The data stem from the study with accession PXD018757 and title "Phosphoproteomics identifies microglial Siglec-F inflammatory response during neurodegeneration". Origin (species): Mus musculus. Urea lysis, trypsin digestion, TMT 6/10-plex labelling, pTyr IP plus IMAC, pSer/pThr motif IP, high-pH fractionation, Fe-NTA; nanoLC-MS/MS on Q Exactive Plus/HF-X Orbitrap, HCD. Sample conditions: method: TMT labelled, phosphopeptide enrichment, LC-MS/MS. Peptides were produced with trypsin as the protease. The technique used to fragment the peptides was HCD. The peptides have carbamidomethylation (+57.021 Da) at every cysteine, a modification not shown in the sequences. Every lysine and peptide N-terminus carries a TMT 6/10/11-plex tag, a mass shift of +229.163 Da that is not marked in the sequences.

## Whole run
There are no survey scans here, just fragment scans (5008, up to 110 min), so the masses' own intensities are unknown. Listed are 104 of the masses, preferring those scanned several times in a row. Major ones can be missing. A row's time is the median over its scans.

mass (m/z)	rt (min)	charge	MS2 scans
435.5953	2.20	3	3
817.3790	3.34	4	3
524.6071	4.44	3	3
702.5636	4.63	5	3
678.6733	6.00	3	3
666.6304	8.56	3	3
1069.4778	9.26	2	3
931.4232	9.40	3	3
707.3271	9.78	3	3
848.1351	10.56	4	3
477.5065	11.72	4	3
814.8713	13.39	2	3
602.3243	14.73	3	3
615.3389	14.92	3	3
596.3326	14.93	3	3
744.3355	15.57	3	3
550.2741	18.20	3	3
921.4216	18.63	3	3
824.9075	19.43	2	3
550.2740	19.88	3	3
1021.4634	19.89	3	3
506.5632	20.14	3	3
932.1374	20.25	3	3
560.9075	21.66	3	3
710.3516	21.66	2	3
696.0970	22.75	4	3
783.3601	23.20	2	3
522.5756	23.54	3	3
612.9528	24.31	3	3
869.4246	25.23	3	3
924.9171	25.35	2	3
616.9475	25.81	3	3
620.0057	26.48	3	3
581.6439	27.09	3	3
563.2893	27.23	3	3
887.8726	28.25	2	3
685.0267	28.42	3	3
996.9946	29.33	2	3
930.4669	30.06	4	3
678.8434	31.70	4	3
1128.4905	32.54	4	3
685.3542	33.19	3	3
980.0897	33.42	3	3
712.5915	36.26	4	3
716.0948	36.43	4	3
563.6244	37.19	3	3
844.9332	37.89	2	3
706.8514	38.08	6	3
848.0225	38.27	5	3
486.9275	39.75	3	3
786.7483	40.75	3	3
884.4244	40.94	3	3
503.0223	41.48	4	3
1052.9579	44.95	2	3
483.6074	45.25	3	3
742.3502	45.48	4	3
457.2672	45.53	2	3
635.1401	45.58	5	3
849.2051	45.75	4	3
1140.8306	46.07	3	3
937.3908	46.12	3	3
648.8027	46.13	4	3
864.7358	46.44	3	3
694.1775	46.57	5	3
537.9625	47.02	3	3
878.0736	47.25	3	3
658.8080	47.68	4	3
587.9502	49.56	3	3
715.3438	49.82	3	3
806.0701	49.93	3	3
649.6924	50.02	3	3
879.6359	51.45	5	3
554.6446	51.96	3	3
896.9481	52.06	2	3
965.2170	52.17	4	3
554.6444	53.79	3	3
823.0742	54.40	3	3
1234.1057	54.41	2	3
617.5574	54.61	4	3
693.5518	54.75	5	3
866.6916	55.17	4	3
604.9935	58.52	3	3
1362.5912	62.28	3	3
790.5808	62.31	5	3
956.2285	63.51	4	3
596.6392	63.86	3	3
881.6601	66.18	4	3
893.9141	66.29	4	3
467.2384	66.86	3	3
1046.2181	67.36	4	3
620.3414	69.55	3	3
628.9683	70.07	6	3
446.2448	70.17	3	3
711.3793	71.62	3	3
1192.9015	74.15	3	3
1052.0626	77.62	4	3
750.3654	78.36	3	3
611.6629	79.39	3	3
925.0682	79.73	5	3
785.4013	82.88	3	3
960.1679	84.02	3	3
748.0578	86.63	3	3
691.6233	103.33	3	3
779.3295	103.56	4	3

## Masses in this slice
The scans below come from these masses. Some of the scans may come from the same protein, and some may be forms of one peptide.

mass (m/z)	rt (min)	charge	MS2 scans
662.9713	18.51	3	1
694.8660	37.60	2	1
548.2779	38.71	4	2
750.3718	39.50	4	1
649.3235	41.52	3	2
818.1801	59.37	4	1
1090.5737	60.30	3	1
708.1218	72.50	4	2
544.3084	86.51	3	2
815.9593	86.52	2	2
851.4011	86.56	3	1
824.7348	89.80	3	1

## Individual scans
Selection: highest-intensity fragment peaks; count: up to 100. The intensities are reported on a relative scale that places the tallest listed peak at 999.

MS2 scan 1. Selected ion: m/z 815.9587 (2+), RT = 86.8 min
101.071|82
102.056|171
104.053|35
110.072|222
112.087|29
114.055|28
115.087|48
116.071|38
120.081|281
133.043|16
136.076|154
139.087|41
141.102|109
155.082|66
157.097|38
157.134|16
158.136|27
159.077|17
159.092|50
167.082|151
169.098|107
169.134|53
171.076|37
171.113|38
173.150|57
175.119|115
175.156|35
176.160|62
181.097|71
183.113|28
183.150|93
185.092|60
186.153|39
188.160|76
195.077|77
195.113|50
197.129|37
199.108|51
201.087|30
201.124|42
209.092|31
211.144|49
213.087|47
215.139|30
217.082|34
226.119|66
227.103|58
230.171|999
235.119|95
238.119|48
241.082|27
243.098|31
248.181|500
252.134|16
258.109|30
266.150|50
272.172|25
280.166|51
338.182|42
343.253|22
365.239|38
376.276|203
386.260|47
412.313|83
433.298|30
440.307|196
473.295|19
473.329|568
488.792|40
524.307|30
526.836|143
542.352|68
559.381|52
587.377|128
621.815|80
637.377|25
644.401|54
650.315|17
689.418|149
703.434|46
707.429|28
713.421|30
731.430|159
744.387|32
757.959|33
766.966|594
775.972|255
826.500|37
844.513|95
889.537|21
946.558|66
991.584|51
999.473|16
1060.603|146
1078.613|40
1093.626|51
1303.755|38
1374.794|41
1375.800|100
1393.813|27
Explained peaks: 376.276 [y1 +K]; 473.329 [y2 +P]; 440.307 [b2 +PL]; 587.377 [b3 +F]; 644.401 [b4 +G]; 731.430 [b5 +S]; 844.513 [b6 +I]; 991.584 [b7 +F]; 542.352 [y3-H3PO4]; 689.418 [y4-H3PO4]; 889.537 [y6-H3PO4]; 946.558 [y7-H3PO4]; 1093.626 [y8-H3PO4]; 713.421 [b5-H2O]; 826.500 [b6-H2O]; 1060.603 [b8-H3PO4]; 412.313 [a2]; 559.381 [a3]; 703.434 [a5]; 766.966 [precursor-H3PO4(2+)]; 120.081 [F immonium]; 230.171 [tag ion]
Peptide matches: {"PLFGSIFS[Phospho]PK": "confident, 99%"}

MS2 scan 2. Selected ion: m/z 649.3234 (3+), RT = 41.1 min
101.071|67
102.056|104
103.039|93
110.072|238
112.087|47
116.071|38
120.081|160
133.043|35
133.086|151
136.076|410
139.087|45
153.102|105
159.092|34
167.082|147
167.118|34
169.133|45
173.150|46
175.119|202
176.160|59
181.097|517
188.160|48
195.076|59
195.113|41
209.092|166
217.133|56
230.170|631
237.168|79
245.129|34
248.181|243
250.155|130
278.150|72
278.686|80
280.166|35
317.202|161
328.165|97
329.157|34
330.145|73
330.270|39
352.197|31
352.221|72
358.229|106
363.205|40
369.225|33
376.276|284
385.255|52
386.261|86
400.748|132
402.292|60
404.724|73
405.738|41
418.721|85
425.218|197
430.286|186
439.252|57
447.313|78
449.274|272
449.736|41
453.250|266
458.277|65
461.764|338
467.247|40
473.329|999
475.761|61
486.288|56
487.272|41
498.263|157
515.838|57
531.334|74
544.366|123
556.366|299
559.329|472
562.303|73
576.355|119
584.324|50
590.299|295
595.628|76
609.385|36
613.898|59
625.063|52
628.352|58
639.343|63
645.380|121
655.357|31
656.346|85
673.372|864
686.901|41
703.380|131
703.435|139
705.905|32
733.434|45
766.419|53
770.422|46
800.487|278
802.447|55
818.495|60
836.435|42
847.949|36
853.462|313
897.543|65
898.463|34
Explained peaks: 376.276 [y1 +K]; 473.329 [y2 +P]; 237.168 [y2(2+)]; 898.463 [y5 +PFT[Phospho]]; 449.736 [y5(2+)]; 498.263 [y6(2+) +P]; 317.202 [b1 +S]; 430.286 [b2 +L]; 559.329 [b3 +E]; 673.372 [b4 +N]; 770.422 [b5 +P]; 556.366 [y3-H3PO4]; 278.686 [y3-H3PO4(2+)]; 703.435 [y4-H3PO4]; 352.221 [y4-H3PO4(2+)]; 800.487 [y5-H3PO4]; 400.748 [y5-H3PO4(2+)]; 897.543 [y6-H3PO4]; 449.274 [y6-H3PO4(2+)]; 655.357 [b4-H2O]; 656.346 [b4-NH3]; 853.462 [b6-H3PO4]; 402.292 [a2]; 531.334 [a3]; 645.380 [a4]; 167.118 [int PP-CO]; 195.113 [int PP]; 217.133 [int PF-CO]; 245.129 [int PF]; 102.056 [E immonium]; 120.081 [F immonium]; 230.170 [tag ion]
Peptide matches: {"SLENPT[Phospho]PPFT[Phospho]PK": "confident, 99%"}

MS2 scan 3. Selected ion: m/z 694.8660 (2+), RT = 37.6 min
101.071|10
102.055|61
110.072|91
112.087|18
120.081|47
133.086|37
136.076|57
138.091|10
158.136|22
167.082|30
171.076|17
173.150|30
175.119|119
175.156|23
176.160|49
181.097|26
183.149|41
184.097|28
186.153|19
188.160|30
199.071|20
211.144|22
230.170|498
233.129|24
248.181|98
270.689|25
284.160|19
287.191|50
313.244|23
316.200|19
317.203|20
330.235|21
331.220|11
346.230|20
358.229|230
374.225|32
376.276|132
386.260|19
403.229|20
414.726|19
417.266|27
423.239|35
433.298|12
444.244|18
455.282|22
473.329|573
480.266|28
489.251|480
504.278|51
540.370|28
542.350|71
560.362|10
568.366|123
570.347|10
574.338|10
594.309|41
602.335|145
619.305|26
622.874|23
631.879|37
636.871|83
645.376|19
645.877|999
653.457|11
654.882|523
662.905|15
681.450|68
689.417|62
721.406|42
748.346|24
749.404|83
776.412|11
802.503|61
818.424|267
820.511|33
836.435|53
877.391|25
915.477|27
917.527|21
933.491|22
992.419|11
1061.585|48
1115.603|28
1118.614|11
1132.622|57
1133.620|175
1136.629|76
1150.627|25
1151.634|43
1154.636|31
Explained peaks: 376.276 [y1 +K]; 473.329 [y2 +P]; 287.191 [b1 +G]; 374.225 [b2 +S]; 489.251 [b3 +D]; 602.335 [b4 +L]; 749.404 [b5 +F]; 542.350 [y3-H3PO4]; 689.417 [y4-H3PO4]; 802.503 [y5-H3PO4]; 917.527 [y6-H3PO4]; 818.424 [b6-H3PO4]; 915.477 [b7-H3PO4]; 346.230 [a2]; 574.338 [a4]; 721.406 [a5]; 645.877 [precursor-H3PO4(2+)]; 120.081 [F immonium]; 230.170 [tag ion]
Peptide matches: {"GSDLFS[Phospho]PK": "confident, 99%"}

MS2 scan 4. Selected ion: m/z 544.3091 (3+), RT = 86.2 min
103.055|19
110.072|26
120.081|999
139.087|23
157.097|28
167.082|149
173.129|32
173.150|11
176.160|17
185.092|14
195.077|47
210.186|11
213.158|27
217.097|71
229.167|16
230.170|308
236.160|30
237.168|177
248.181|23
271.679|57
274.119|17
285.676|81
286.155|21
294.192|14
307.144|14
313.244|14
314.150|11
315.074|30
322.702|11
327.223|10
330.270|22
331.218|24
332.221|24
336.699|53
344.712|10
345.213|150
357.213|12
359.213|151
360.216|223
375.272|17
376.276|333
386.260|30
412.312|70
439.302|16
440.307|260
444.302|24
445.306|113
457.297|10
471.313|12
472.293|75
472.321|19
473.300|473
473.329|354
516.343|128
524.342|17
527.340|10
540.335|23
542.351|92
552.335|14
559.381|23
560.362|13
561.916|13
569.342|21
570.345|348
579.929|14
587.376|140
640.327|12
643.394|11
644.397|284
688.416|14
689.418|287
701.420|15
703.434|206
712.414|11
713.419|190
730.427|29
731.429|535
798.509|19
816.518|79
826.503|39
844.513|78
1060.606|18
The same neutral mass as scan 1, at another charge. Shared peaks include scan 1's b2, b3, b4, b5, b6, y1 and y2.
Explained peaks: 376.276 [y1 +K]; 473.329 [y2 +P]; 237.168 [y2(2+)]; 640.327 [y3 +S[Phospho]]; 327.223 [b1 +P]; 440.307 [b2 +L]; 587.376 [b3 +F]; 644.397 [b4 +G]; 731.429 [b5 +S]; 844.513 [b6 +I]; 542.351 [y3-H3PO4]; 271.679 [y3-H3PO4(2+)]; 689.418 [y4-H3PO4]; 345.213 [y4-H3PO4(2+)]; 713.419 [b5-H2O]; 826.503 [b6-H2O]; 1060.606 [b8-H3PO4]; 412.312 [a2]; 559.381 [a3]; 703.434 [a5]; 816.518 [a6]; 315.074 [int FS[Phospho]]; 120.081 [F immonium]; 230.170 [tag ion]
Peptide matches: {"PLFGSIFS[Phospho]PK": "confident, 99%"}

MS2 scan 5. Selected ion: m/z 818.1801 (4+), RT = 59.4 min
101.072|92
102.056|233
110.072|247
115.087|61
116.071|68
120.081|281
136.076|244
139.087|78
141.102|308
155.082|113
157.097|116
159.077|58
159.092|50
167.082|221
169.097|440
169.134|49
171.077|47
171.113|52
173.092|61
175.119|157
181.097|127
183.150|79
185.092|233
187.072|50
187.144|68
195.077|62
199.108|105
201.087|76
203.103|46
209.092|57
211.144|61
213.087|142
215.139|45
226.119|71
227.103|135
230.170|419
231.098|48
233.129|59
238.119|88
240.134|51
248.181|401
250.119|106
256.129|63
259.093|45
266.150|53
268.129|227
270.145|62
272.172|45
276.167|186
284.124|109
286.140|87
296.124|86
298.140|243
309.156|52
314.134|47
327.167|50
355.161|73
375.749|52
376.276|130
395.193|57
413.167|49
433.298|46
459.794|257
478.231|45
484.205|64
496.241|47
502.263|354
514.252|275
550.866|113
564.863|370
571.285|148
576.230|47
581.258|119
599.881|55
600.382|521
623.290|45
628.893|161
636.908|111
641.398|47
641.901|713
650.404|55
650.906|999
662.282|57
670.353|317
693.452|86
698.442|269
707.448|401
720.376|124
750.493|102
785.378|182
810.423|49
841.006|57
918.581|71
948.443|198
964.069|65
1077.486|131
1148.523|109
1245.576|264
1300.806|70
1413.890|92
Explained peaks: 175.119 [y1 +R]; 276.167 [y2 +T]; 502.263 [y4 +PE]; 750.493 [b2 +YK]; 375.749 [b2(2+)]; 918.581 [b4 +PA]; 459.794 [b4(2+)]; 564.863 [b6(2+) +PL]; 600.382 [b7(2+) +A]; 1300.806 [b8 +T]; 650.906 [b8(2+)]; 1413.890 [b9 +L]; 707.448 [b9(2+)]; 964.069 [b14(2+)]; 571.285 [y5-H3PO4]; 670.353 [y6-H3PO4]; 785.378 [y7-H3PO4]; 948.443 [y8-H3PO4]; 1077.486 [y9-H3PO4]; 1148.523 [y10-H3PO4]; 1245.576 [y11-H3PO4]; 623.290 [y11-H3PO4(2+)]; 641.901 [b8-H2O(2+)]; 698.442 [b9-H2O(2+)]; 841.006 [b12-H2O(2+)]; 141.102 [int PA-CO]; 155.082 [int AT-H2O]; 157.097 [int PS-CO]; 167.082 [int PS-H2O]; 169.097 [int PA]; 173.092 [int AT]; 183.150 [int PL-CO]; 185.092 [int PS]; 187.144 [int TL-CO]; 199.108 [int PE-CO]; 201.087 [int AE]; 203.103 [int ET-CO]; 209.092 [int PE-H2O]; 211.144 [int PL]; 213.087 [int DP]; 215.139 [int TL]; 227.103 [int PE]; 231.098 [int ET]; 266.150 [int PAP]; 268.129 [int PST-H2O]; 284.124 [int DPA]; 286.140 [int PST]; 298.140 [int PAE]; 413.167 [int DPAE]; 514.252 [int PSTLD]; 576.230 [int PAEYD]; 102.056 [E immonium]; 136.076 [Y immonium]; 230.170 [tag ion]
Peptide matches: {"YKPAPLATLPSTLDPAEYDVS[Phospho]PETR": "confident, 99%"}

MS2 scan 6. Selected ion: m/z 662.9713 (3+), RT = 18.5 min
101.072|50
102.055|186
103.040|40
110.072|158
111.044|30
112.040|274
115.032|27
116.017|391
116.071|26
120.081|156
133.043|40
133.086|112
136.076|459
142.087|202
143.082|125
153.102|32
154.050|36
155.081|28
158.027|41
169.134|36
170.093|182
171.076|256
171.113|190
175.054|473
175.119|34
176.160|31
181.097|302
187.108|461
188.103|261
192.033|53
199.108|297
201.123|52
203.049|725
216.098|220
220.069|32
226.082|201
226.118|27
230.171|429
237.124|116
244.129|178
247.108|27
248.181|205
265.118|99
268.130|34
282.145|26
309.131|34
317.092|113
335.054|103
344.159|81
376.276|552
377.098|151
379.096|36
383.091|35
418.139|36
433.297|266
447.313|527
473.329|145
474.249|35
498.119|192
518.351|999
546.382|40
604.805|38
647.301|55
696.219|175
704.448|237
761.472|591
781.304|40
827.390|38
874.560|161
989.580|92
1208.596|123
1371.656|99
Explained peaks: nothing assigned
Peptide matches: unknown

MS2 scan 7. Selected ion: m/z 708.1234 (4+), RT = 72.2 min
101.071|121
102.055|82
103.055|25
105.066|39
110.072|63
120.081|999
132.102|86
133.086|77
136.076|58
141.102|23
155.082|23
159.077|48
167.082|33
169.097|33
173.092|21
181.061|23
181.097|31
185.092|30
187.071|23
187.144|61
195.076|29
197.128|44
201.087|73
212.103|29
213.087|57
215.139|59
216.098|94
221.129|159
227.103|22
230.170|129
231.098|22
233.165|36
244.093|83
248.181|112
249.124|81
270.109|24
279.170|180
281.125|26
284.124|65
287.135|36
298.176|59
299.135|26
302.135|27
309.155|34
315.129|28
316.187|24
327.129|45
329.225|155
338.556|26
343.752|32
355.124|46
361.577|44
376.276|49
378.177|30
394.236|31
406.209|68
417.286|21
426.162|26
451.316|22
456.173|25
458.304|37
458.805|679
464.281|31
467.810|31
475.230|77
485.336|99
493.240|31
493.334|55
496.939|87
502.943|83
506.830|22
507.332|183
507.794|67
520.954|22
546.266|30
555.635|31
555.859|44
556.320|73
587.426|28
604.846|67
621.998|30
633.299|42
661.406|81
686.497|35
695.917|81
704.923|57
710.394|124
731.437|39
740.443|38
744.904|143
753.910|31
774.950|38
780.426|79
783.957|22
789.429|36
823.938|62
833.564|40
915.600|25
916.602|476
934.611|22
Explained peaks: 132.102 [y1 +I]; 279.170 [y2 +F]; 587.426 [b1 +K]; 686.497 [b2 +V]; 343.752 [b2(2+)]; 833.564 [b3 +F]; 417.286 [b3(2+)]; 507.794 [b4(2+) +T[Phospho]]; 556.320 [b5(2+) +P]; 604.846 [b6(2+) +P]; 710.394 [b8(2+) +PN]; 753.910 [b9(2+) +S]; 789.429 [b10(2+) +A]; 916.602 [b4-H3PO4]; 458.805 [b4-H3PO4(2+)]; 507.332 [b5-H3PO4(2+)]; 555.859 [b6-H3PO4(2+)]; 661.406 [b8-H3PO4(2+)]; 704.923 [b9-H3PO4(2+)]; 744.904 [b9-H2O(2+)]; 740.443 [b10-H3PO4(2+)]; 780.426 [b10-H2O(2+)]; 783.957 [b11-H3PO4(2+)]; 823.938 [b11-H2O(2+)]; 159.077 [int SA]; 173.092 [int AE-CO]; 187.071 [int DA]; 187.144 [int TL-CO]; 197.128 [int TL-H2O]; 201.087 [int AE]; 212.103 [int PN]; 213.087 [int ET-H2O]; 215.139 [int TL]; 216.098 [int SQ]; 221.129 [int TF-CO]; 231.098 [int ET]; 244.093 [int AGD]; 249.124 [int TF]; 281.125 [int PNS-H2O]; 284.124 [int AET-H2O]; 287.135 [int ASQ]; 298.176 [int TLT-H2O]; 299.135 [int PNS]; 302.135 [int AET]; 309.155 [int PPN]; 315.129 [int AGDA]; 316.187 [int TLT]; 406.209 [int PPPN]; 493.240 [int PPPNS]; 101.071 [Q immonium]; 102.055 [E immonium]; 120.081 [F immonium]; 230.170 [tag ion]
Peptide matches: {"KVFT[Phospho]PPPNSASQAGDAETLTFI": "confident, 99%"}

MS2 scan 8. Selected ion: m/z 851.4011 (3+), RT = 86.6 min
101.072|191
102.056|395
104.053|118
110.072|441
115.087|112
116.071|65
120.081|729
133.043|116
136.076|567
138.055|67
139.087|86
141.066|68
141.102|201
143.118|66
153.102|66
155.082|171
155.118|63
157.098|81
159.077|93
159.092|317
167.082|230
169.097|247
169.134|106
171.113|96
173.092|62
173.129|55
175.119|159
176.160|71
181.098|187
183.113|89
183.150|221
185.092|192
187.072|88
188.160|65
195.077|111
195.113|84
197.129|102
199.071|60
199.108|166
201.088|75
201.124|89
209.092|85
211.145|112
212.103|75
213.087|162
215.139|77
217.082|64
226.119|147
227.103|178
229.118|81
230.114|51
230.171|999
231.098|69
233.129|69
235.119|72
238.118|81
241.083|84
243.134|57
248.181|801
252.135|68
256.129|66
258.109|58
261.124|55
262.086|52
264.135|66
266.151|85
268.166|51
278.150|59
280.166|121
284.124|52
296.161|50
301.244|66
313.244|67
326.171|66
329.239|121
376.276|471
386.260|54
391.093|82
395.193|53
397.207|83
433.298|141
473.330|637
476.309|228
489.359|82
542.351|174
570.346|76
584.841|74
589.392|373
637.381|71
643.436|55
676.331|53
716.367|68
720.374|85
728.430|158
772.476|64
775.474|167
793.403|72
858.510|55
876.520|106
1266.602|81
Explained peaks: 376.276 [y1 +K]; 473.330 [y2 +P]; 329.239 [b1 +V]; 476.309 [b2 +F]; 589.392 [b3 +I]; 775.474 [b4 +W]; 876.520 [b5 +T]; 1266.602 [b8 +CDD]; 542.351 [y3-H3PO4]; 728.430 [y4-H3PO4]; 858.510 [b5-H2O]; 301.244 [a1]; 391.093 [int CDD]; 104.053 [M immonium]; 120.081 [F immonium]; 133.043 [C(cam) immonium]; 159.092 [W immonium]; 230.171 [tag ion]
Peptide matches: {"VFIWTCDDASGNMWS[Phospho]PK": "confident, 99%"}

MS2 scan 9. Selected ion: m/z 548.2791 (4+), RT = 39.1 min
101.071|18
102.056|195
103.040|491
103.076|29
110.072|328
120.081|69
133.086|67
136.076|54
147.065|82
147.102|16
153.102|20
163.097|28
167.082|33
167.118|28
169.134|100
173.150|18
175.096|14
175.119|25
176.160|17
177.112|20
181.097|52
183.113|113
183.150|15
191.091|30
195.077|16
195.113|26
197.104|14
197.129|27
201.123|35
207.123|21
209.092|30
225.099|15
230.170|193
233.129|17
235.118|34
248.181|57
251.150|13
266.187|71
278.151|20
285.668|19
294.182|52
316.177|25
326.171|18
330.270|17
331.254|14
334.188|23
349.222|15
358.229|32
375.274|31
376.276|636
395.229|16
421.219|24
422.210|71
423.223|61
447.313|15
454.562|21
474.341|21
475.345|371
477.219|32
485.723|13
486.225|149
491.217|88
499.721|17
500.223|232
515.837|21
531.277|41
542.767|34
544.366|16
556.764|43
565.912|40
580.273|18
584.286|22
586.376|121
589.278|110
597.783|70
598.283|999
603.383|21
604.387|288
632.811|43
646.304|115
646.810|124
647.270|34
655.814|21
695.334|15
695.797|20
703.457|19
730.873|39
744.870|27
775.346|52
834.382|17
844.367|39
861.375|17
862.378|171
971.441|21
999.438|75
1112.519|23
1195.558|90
Explained peaks: 376.276 [y1 +K]; 475.345 [y2 +V]; 604.387 [y3 +E]; 703.457 [y4 +V]; 531.277 [b2 +WD]; 646.304 [b3 +D]; 775.346 [b4 +E]; 862.378 [b5 +S]; 999.438 [b6 +H]; 500.223 [b6(2+)]; 1112.519 [b7 +I]; 556.764 [b7(2+)]; 647.270 [b8(2+) +T[Phospho]]; 695.797 [b9(2+) +P]; 586.376 [y3-H2O]; 294.182 [y3-NH3(2+)]; 844.367 [b5-H2O]; 491.217 [b6-H2O(2+)]; 1195.558 [b8-H3PO4]; 598.283 [b8-H3PO4(2+)]; 646.810 [b9-H3PO4(2+)]; 695.334 [b10-H3PO4(2+)]; 744.870 [b11-H3PO4(2+)]; 834.382 [a5]; 971.441 [a6]; 167.118 [int PP-CO]; 169.134 [int PV-CO]; 195.113 [int PP]; 197.104 [int SH-CO]; 197.129 [int PV]; 225.099 [int SH]; 251.150 [int HI]; 326.171 [int PVE]; 423.223 [int PPVE]; 102.056 [E immonium]; 110.072 [H immonium]; 230.170 [tag ion]
Peptide matches: {"WDDESHIT[Phospho]PPVEVK": "confident, 99%"}

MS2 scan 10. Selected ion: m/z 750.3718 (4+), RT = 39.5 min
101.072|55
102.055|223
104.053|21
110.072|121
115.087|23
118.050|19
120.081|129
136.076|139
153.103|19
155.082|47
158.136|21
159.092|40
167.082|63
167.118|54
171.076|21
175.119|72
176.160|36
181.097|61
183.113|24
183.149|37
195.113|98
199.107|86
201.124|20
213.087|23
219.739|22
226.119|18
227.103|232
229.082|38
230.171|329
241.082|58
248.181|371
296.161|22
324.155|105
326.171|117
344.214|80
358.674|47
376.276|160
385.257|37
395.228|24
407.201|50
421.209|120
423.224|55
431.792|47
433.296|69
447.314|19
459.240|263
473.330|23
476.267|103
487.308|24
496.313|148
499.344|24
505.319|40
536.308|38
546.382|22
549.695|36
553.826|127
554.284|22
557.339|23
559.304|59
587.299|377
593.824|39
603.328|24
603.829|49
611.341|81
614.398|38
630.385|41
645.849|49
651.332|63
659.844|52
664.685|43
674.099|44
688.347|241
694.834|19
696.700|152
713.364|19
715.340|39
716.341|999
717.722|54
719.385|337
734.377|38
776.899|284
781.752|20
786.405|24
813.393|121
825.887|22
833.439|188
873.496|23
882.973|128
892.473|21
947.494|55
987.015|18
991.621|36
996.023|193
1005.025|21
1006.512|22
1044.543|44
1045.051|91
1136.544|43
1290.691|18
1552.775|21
Explained peaks: 376.276 [y1 +K]; 505.319 [y2 +E]; 431.792 [y3(2+) +K]; 991.621 [y4 +E]; 496.313 [y4(2+)]; 553.826 [y5(2+) +D]; 611.341 [y6(2+) +D]; 694.834 [y7(2+) +S[Phospho]]; 825.887 [y9(2+) +DF]; 344.214 [b1 +N]; 459.240 [b2 +D]; 587.299 [b3 +Q]; 716.341 [b4 +E]; 813.393 [b5 +P]; 1136.544 [b8 +PPE]; 487.308 [y2-H2O]; 1290.691 [y7-H3PO4]; 645.849 [y7-H3PO4(2+)]; 719.385 [y8-H3PO4(2+)]; 776.899 [y9-H3PO4(2+)]; 833.439 [y10-H3PO4(2+)]; 882.973 [y11-H3PO4(2+)]; 947.494 [y12-H3PO4(2+)]; 996.023 [y13-H3PO4(2+)]; 1044.543 [y14-H3PO4(2+)]; 559.304 [a3]; 688.347 [a4]; 167.118 [int PP-CO]; 195.113 [int PP]; 199.107 [int EP-CO]; 227.103 [int EP]; 324.155 [int EPP]; 326.171 [int PEV]; 421.209 [int EPPP]; 423.224 [int PPEV]; 536.308 [int PPEVL]; 554.284 [int PEVLD]; 651.332 [int PPEVLD]; 101.072 [Q immonium]; 102.055 [E immonium]; 120.081 [F immonium]; 230.171 [tag ion]; 1045.051 [y14-H3PO4(2+) 13C]
Peptide matches: {"NDQEPPPEVLDFS[Phospho]DDEKEK": "confident, 99%"}

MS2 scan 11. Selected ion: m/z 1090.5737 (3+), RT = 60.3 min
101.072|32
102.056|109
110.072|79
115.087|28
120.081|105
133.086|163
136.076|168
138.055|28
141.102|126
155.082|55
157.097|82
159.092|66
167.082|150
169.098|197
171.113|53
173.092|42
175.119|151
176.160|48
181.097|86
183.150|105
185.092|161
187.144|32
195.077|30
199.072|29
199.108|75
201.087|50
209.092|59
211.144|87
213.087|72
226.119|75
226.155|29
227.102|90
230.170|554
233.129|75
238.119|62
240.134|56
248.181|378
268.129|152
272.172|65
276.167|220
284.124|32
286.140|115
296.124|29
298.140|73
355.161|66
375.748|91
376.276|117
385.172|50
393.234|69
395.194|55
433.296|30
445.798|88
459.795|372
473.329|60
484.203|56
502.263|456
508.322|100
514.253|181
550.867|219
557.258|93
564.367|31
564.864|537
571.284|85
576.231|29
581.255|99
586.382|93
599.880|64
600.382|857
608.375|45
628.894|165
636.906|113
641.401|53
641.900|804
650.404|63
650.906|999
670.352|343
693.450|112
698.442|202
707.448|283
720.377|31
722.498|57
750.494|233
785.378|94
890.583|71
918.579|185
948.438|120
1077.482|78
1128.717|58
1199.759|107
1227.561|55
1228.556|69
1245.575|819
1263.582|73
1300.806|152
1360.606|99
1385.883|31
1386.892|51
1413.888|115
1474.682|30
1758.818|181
The same neutral mass as scan 5, in a different charge state. The peaks in common include scan 5's b7(2+), b8, b8(2+), b9, b9(2+), y1, y2 and y4.
Explained peaks: 175.119 [y1 +R]; 276.167 [y2 +T]; 502.263 [y4 +PE]; 393.234 [b1 +Y]; 750.494 [b2 +K]; 375.748 [b2(2+)]; 918.579 [b4 +PA]; 459.795 [b4(2+)]; 508.322 [b5(2+) +P]; 1128.717 [b6 +L]; 564.864 [b6(2+)]; 1199.759 [b7 +A]; 600.382 [b7(2+)]; 1300.806 [b8 +T]; 650.906 [b8(2+)]; 1413.888 [b9 +L]; 707.448 [b9(2+)]; 571.284 [y5-H3PO4]; 670.352 [y6-H3PO4]; 785.378 [y7-H3PO4]; 948.438 [y8-H3PO4]; 1077.482 [y9-H3PO4]; 1245.575 [y11-H3PO4]; 1360.606 [y12-H3PO4]; 1758.818 [y16-H3PO4]; 641.900 [b8-H2O(2+)]; 698.442 [b9-H2O(2+)]; 722.498 [a2]; 890.583 [a4]; 141.102 [int PA-CO]; 155.082 [int AT-H2O]; 157.097 [int PS-CO]; 167.082 [int PS-H2O]; 169.098 [int PA]; 173.092 [int AT]; 183.150 [int PL-CO]; 185.092 [int PS]; 199.108 [int PE-CO]; 201.087 [int AE]; 209.092 [int PE-H2O]; 211.144 [int PL]; 213.087 [int DP]; 227.102 [int PE]; 268.129 [int PST-H2O]; 284.124 [int DPA]; 286.140 [int PST]; 298.140 [int PAE]; 514.253 [int PSTLD]; 576.231 [int PAEYD]; 102.056 [E immonium]; 136.076 [Y immonium]; 230.170 [tag ion]
Peptide matches: {"YKPAPLATLPSTLDPAEYDVS[Phospho]PETR": "confident, 99%"}

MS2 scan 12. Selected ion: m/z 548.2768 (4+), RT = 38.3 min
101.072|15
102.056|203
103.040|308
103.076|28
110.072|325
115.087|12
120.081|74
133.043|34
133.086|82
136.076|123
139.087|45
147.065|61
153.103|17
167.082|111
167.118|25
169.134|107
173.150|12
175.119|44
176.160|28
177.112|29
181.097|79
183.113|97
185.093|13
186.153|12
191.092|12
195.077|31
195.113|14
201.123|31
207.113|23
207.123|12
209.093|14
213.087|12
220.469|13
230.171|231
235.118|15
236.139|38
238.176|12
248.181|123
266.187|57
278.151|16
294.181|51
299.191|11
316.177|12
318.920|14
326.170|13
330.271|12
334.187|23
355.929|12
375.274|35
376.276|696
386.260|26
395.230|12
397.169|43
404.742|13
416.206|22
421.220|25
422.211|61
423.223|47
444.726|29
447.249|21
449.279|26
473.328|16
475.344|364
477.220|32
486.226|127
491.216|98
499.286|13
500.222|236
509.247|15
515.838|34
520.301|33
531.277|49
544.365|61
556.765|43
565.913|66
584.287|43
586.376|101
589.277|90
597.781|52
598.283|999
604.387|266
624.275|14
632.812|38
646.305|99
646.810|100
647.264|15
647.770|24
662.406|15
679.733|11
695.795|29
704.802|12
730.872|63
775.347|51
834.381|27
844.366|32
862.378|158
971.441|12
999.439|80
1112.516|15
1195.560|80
Same precursor as scan 9. Shared peaks include scan 9's b6, b6(2+), b7, b7(2+), b9(2+), y1, y2 and y3.
Explained peaks: 376.276 [y1 +K]; 475.344 [y2 +V]; 238.176 [y2(2+)]; 604.387 [y3 +E]; 531.277 [b2 +WD]; 646.305 [b3 +D]; 775.347 [b4 +E]; 862.378 [b5 +S]; 999.439 [b6 +H]; 500.222 [b6(2+)]; 1112.516 [b7 +I]; 556.765 [b7(2+)]; 695.795 [b9(2+) +T[Phospho]P]; 586.376 [y3-H2O]; 294.181 [y3-NH3(2+)]; 844.366 [b5-H2O]; 491.216 [b6-H2O(2+)]; 1195.560 [b8-H3PO4]; 598.283 [b8-H3PO4(2+)]; 646.810 [b9-H3PO4(2+)]; 834.381 [a5]; 971.441 [a6]; 167.118 [int PP-CO]; 195.113 [int PP]; 326.170 [int PVE]; 423.223 [int PPVE]; 102.056 [E immonium]; 110.072 [H immonium]; 230.171 [tag ion]
Peptide matches: {"WDDESHIT[Phospho]PPVEVK": "confident, 99%"}

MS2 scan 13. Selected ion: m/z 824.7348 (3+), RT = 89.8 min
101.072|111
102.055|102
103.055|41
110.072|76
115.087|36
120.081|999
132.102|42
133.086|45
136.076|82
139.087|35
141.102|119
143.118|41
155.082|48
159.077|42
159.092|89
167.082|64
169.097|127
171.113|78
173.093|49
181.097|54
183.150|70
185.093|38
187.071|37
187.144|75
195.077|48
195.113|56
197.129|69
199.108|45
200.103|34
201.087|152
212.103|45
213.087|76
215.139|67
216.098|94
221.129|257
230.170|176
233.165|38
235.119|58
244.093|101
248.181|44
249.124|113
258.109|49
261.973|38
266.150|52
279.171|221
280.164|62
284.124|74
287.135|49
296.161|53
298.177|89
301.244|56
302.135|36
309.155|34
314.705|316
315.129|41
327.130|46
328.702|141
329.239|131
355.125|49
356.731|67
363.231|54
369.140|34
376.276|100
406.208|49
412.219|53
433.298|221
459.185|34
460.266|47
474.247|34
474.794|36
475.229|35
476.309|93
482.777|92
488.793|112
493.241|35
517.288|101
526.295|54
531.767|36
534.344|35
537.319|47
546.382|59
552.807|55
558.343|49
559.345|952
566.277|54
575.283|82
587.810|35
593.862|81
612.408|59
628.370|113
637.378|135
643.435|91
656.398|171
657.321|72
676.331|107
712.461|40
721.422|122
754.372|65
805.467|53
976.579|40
Explained peaks: 132.102 [y1 +I]; 279.171 [y2 +F]; 329.239 [b1 +V]; 476.309 [b2 +F]; 657.321 [b3 +T[Phospho]]; 754.372 [b4 +P]; 559.345 [b3-H3PO4]; 656.398 [b4-H3PO4]; 301.244 [a1]; 244.093 [int AGD]; 284.124 [int AET-H2O]; 287.135 [int ASQ]; 302.135 [int AET]; 309.155 [int PPN]; 315.129 [int AGDA]; 406.208 [int PPPN]; 493.241 [int PPPNS]; 101.072 [Q immonium]; 102.055 [E immonium]; 120.081 [F immonium]; 230.170 [tag ion]
Peptide matches: {"VFT[Phospho]PPPNSASQAGDAETLTFI": "fairly confident, 90%"}

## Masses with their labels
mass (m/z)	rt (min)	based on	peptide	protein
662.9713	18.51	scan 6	not assigned	-
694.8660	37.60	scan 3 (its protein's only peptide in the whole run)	GSDLFS[Phospho]PK	Vps45 (rests on one peptide)
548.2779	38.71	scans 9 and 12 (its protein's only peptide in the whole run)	WDDESHIT[Phospho]PPVEVK	Znf638 (rests on one peptide)
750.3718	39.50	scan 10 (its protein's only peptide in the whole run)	NDQEPPPEVLDFS[Phospho]DDEKEK	Naf1 (rests on one peptide)
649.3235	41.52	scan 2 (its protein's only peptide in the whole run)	SLENPT[Phospho]PPFT[Phospho]PK	Arhgef11 (rests on one peptide)
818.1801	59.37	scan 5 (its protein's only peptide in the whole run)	YKPAPLATLPSTLDPAEYDVS[Phospho]PETR	Ndufb4 (rests on one peptide)
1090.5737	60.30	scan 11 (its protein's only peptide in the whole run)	YKPAPLATLPSTLDPAEYDVS[Phospho]PETR	Ndufb4 (rests on one peptide)
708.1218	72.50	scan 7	KVFT[Phospho]PPPNSASQAGDAETLTFI	Ift46
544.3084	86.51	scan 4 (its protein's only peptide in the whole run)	PLFGSIFS[Phospho]PK	Cby1 (rests on one peptide)
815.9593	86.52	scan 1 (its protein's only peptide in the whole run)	PLFGSIFS[Phospho]PK	Cby1 (rests on one peptide)
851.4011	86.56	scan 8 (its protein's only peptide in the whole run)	VFIWTCDDASGNMWS[Phospho]PK	Sec13 (rests on one peptide)
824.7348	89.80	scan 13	VFT[Phospho]PPPNSASQAGDAETLTFI	Ift46

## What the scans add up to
- Scans 7 and 13: 2 peptides of Intraflagellar transport protein 46 homolog (Ift46, Q9DB07). These scans cover residues 280-301 of its 301 residues.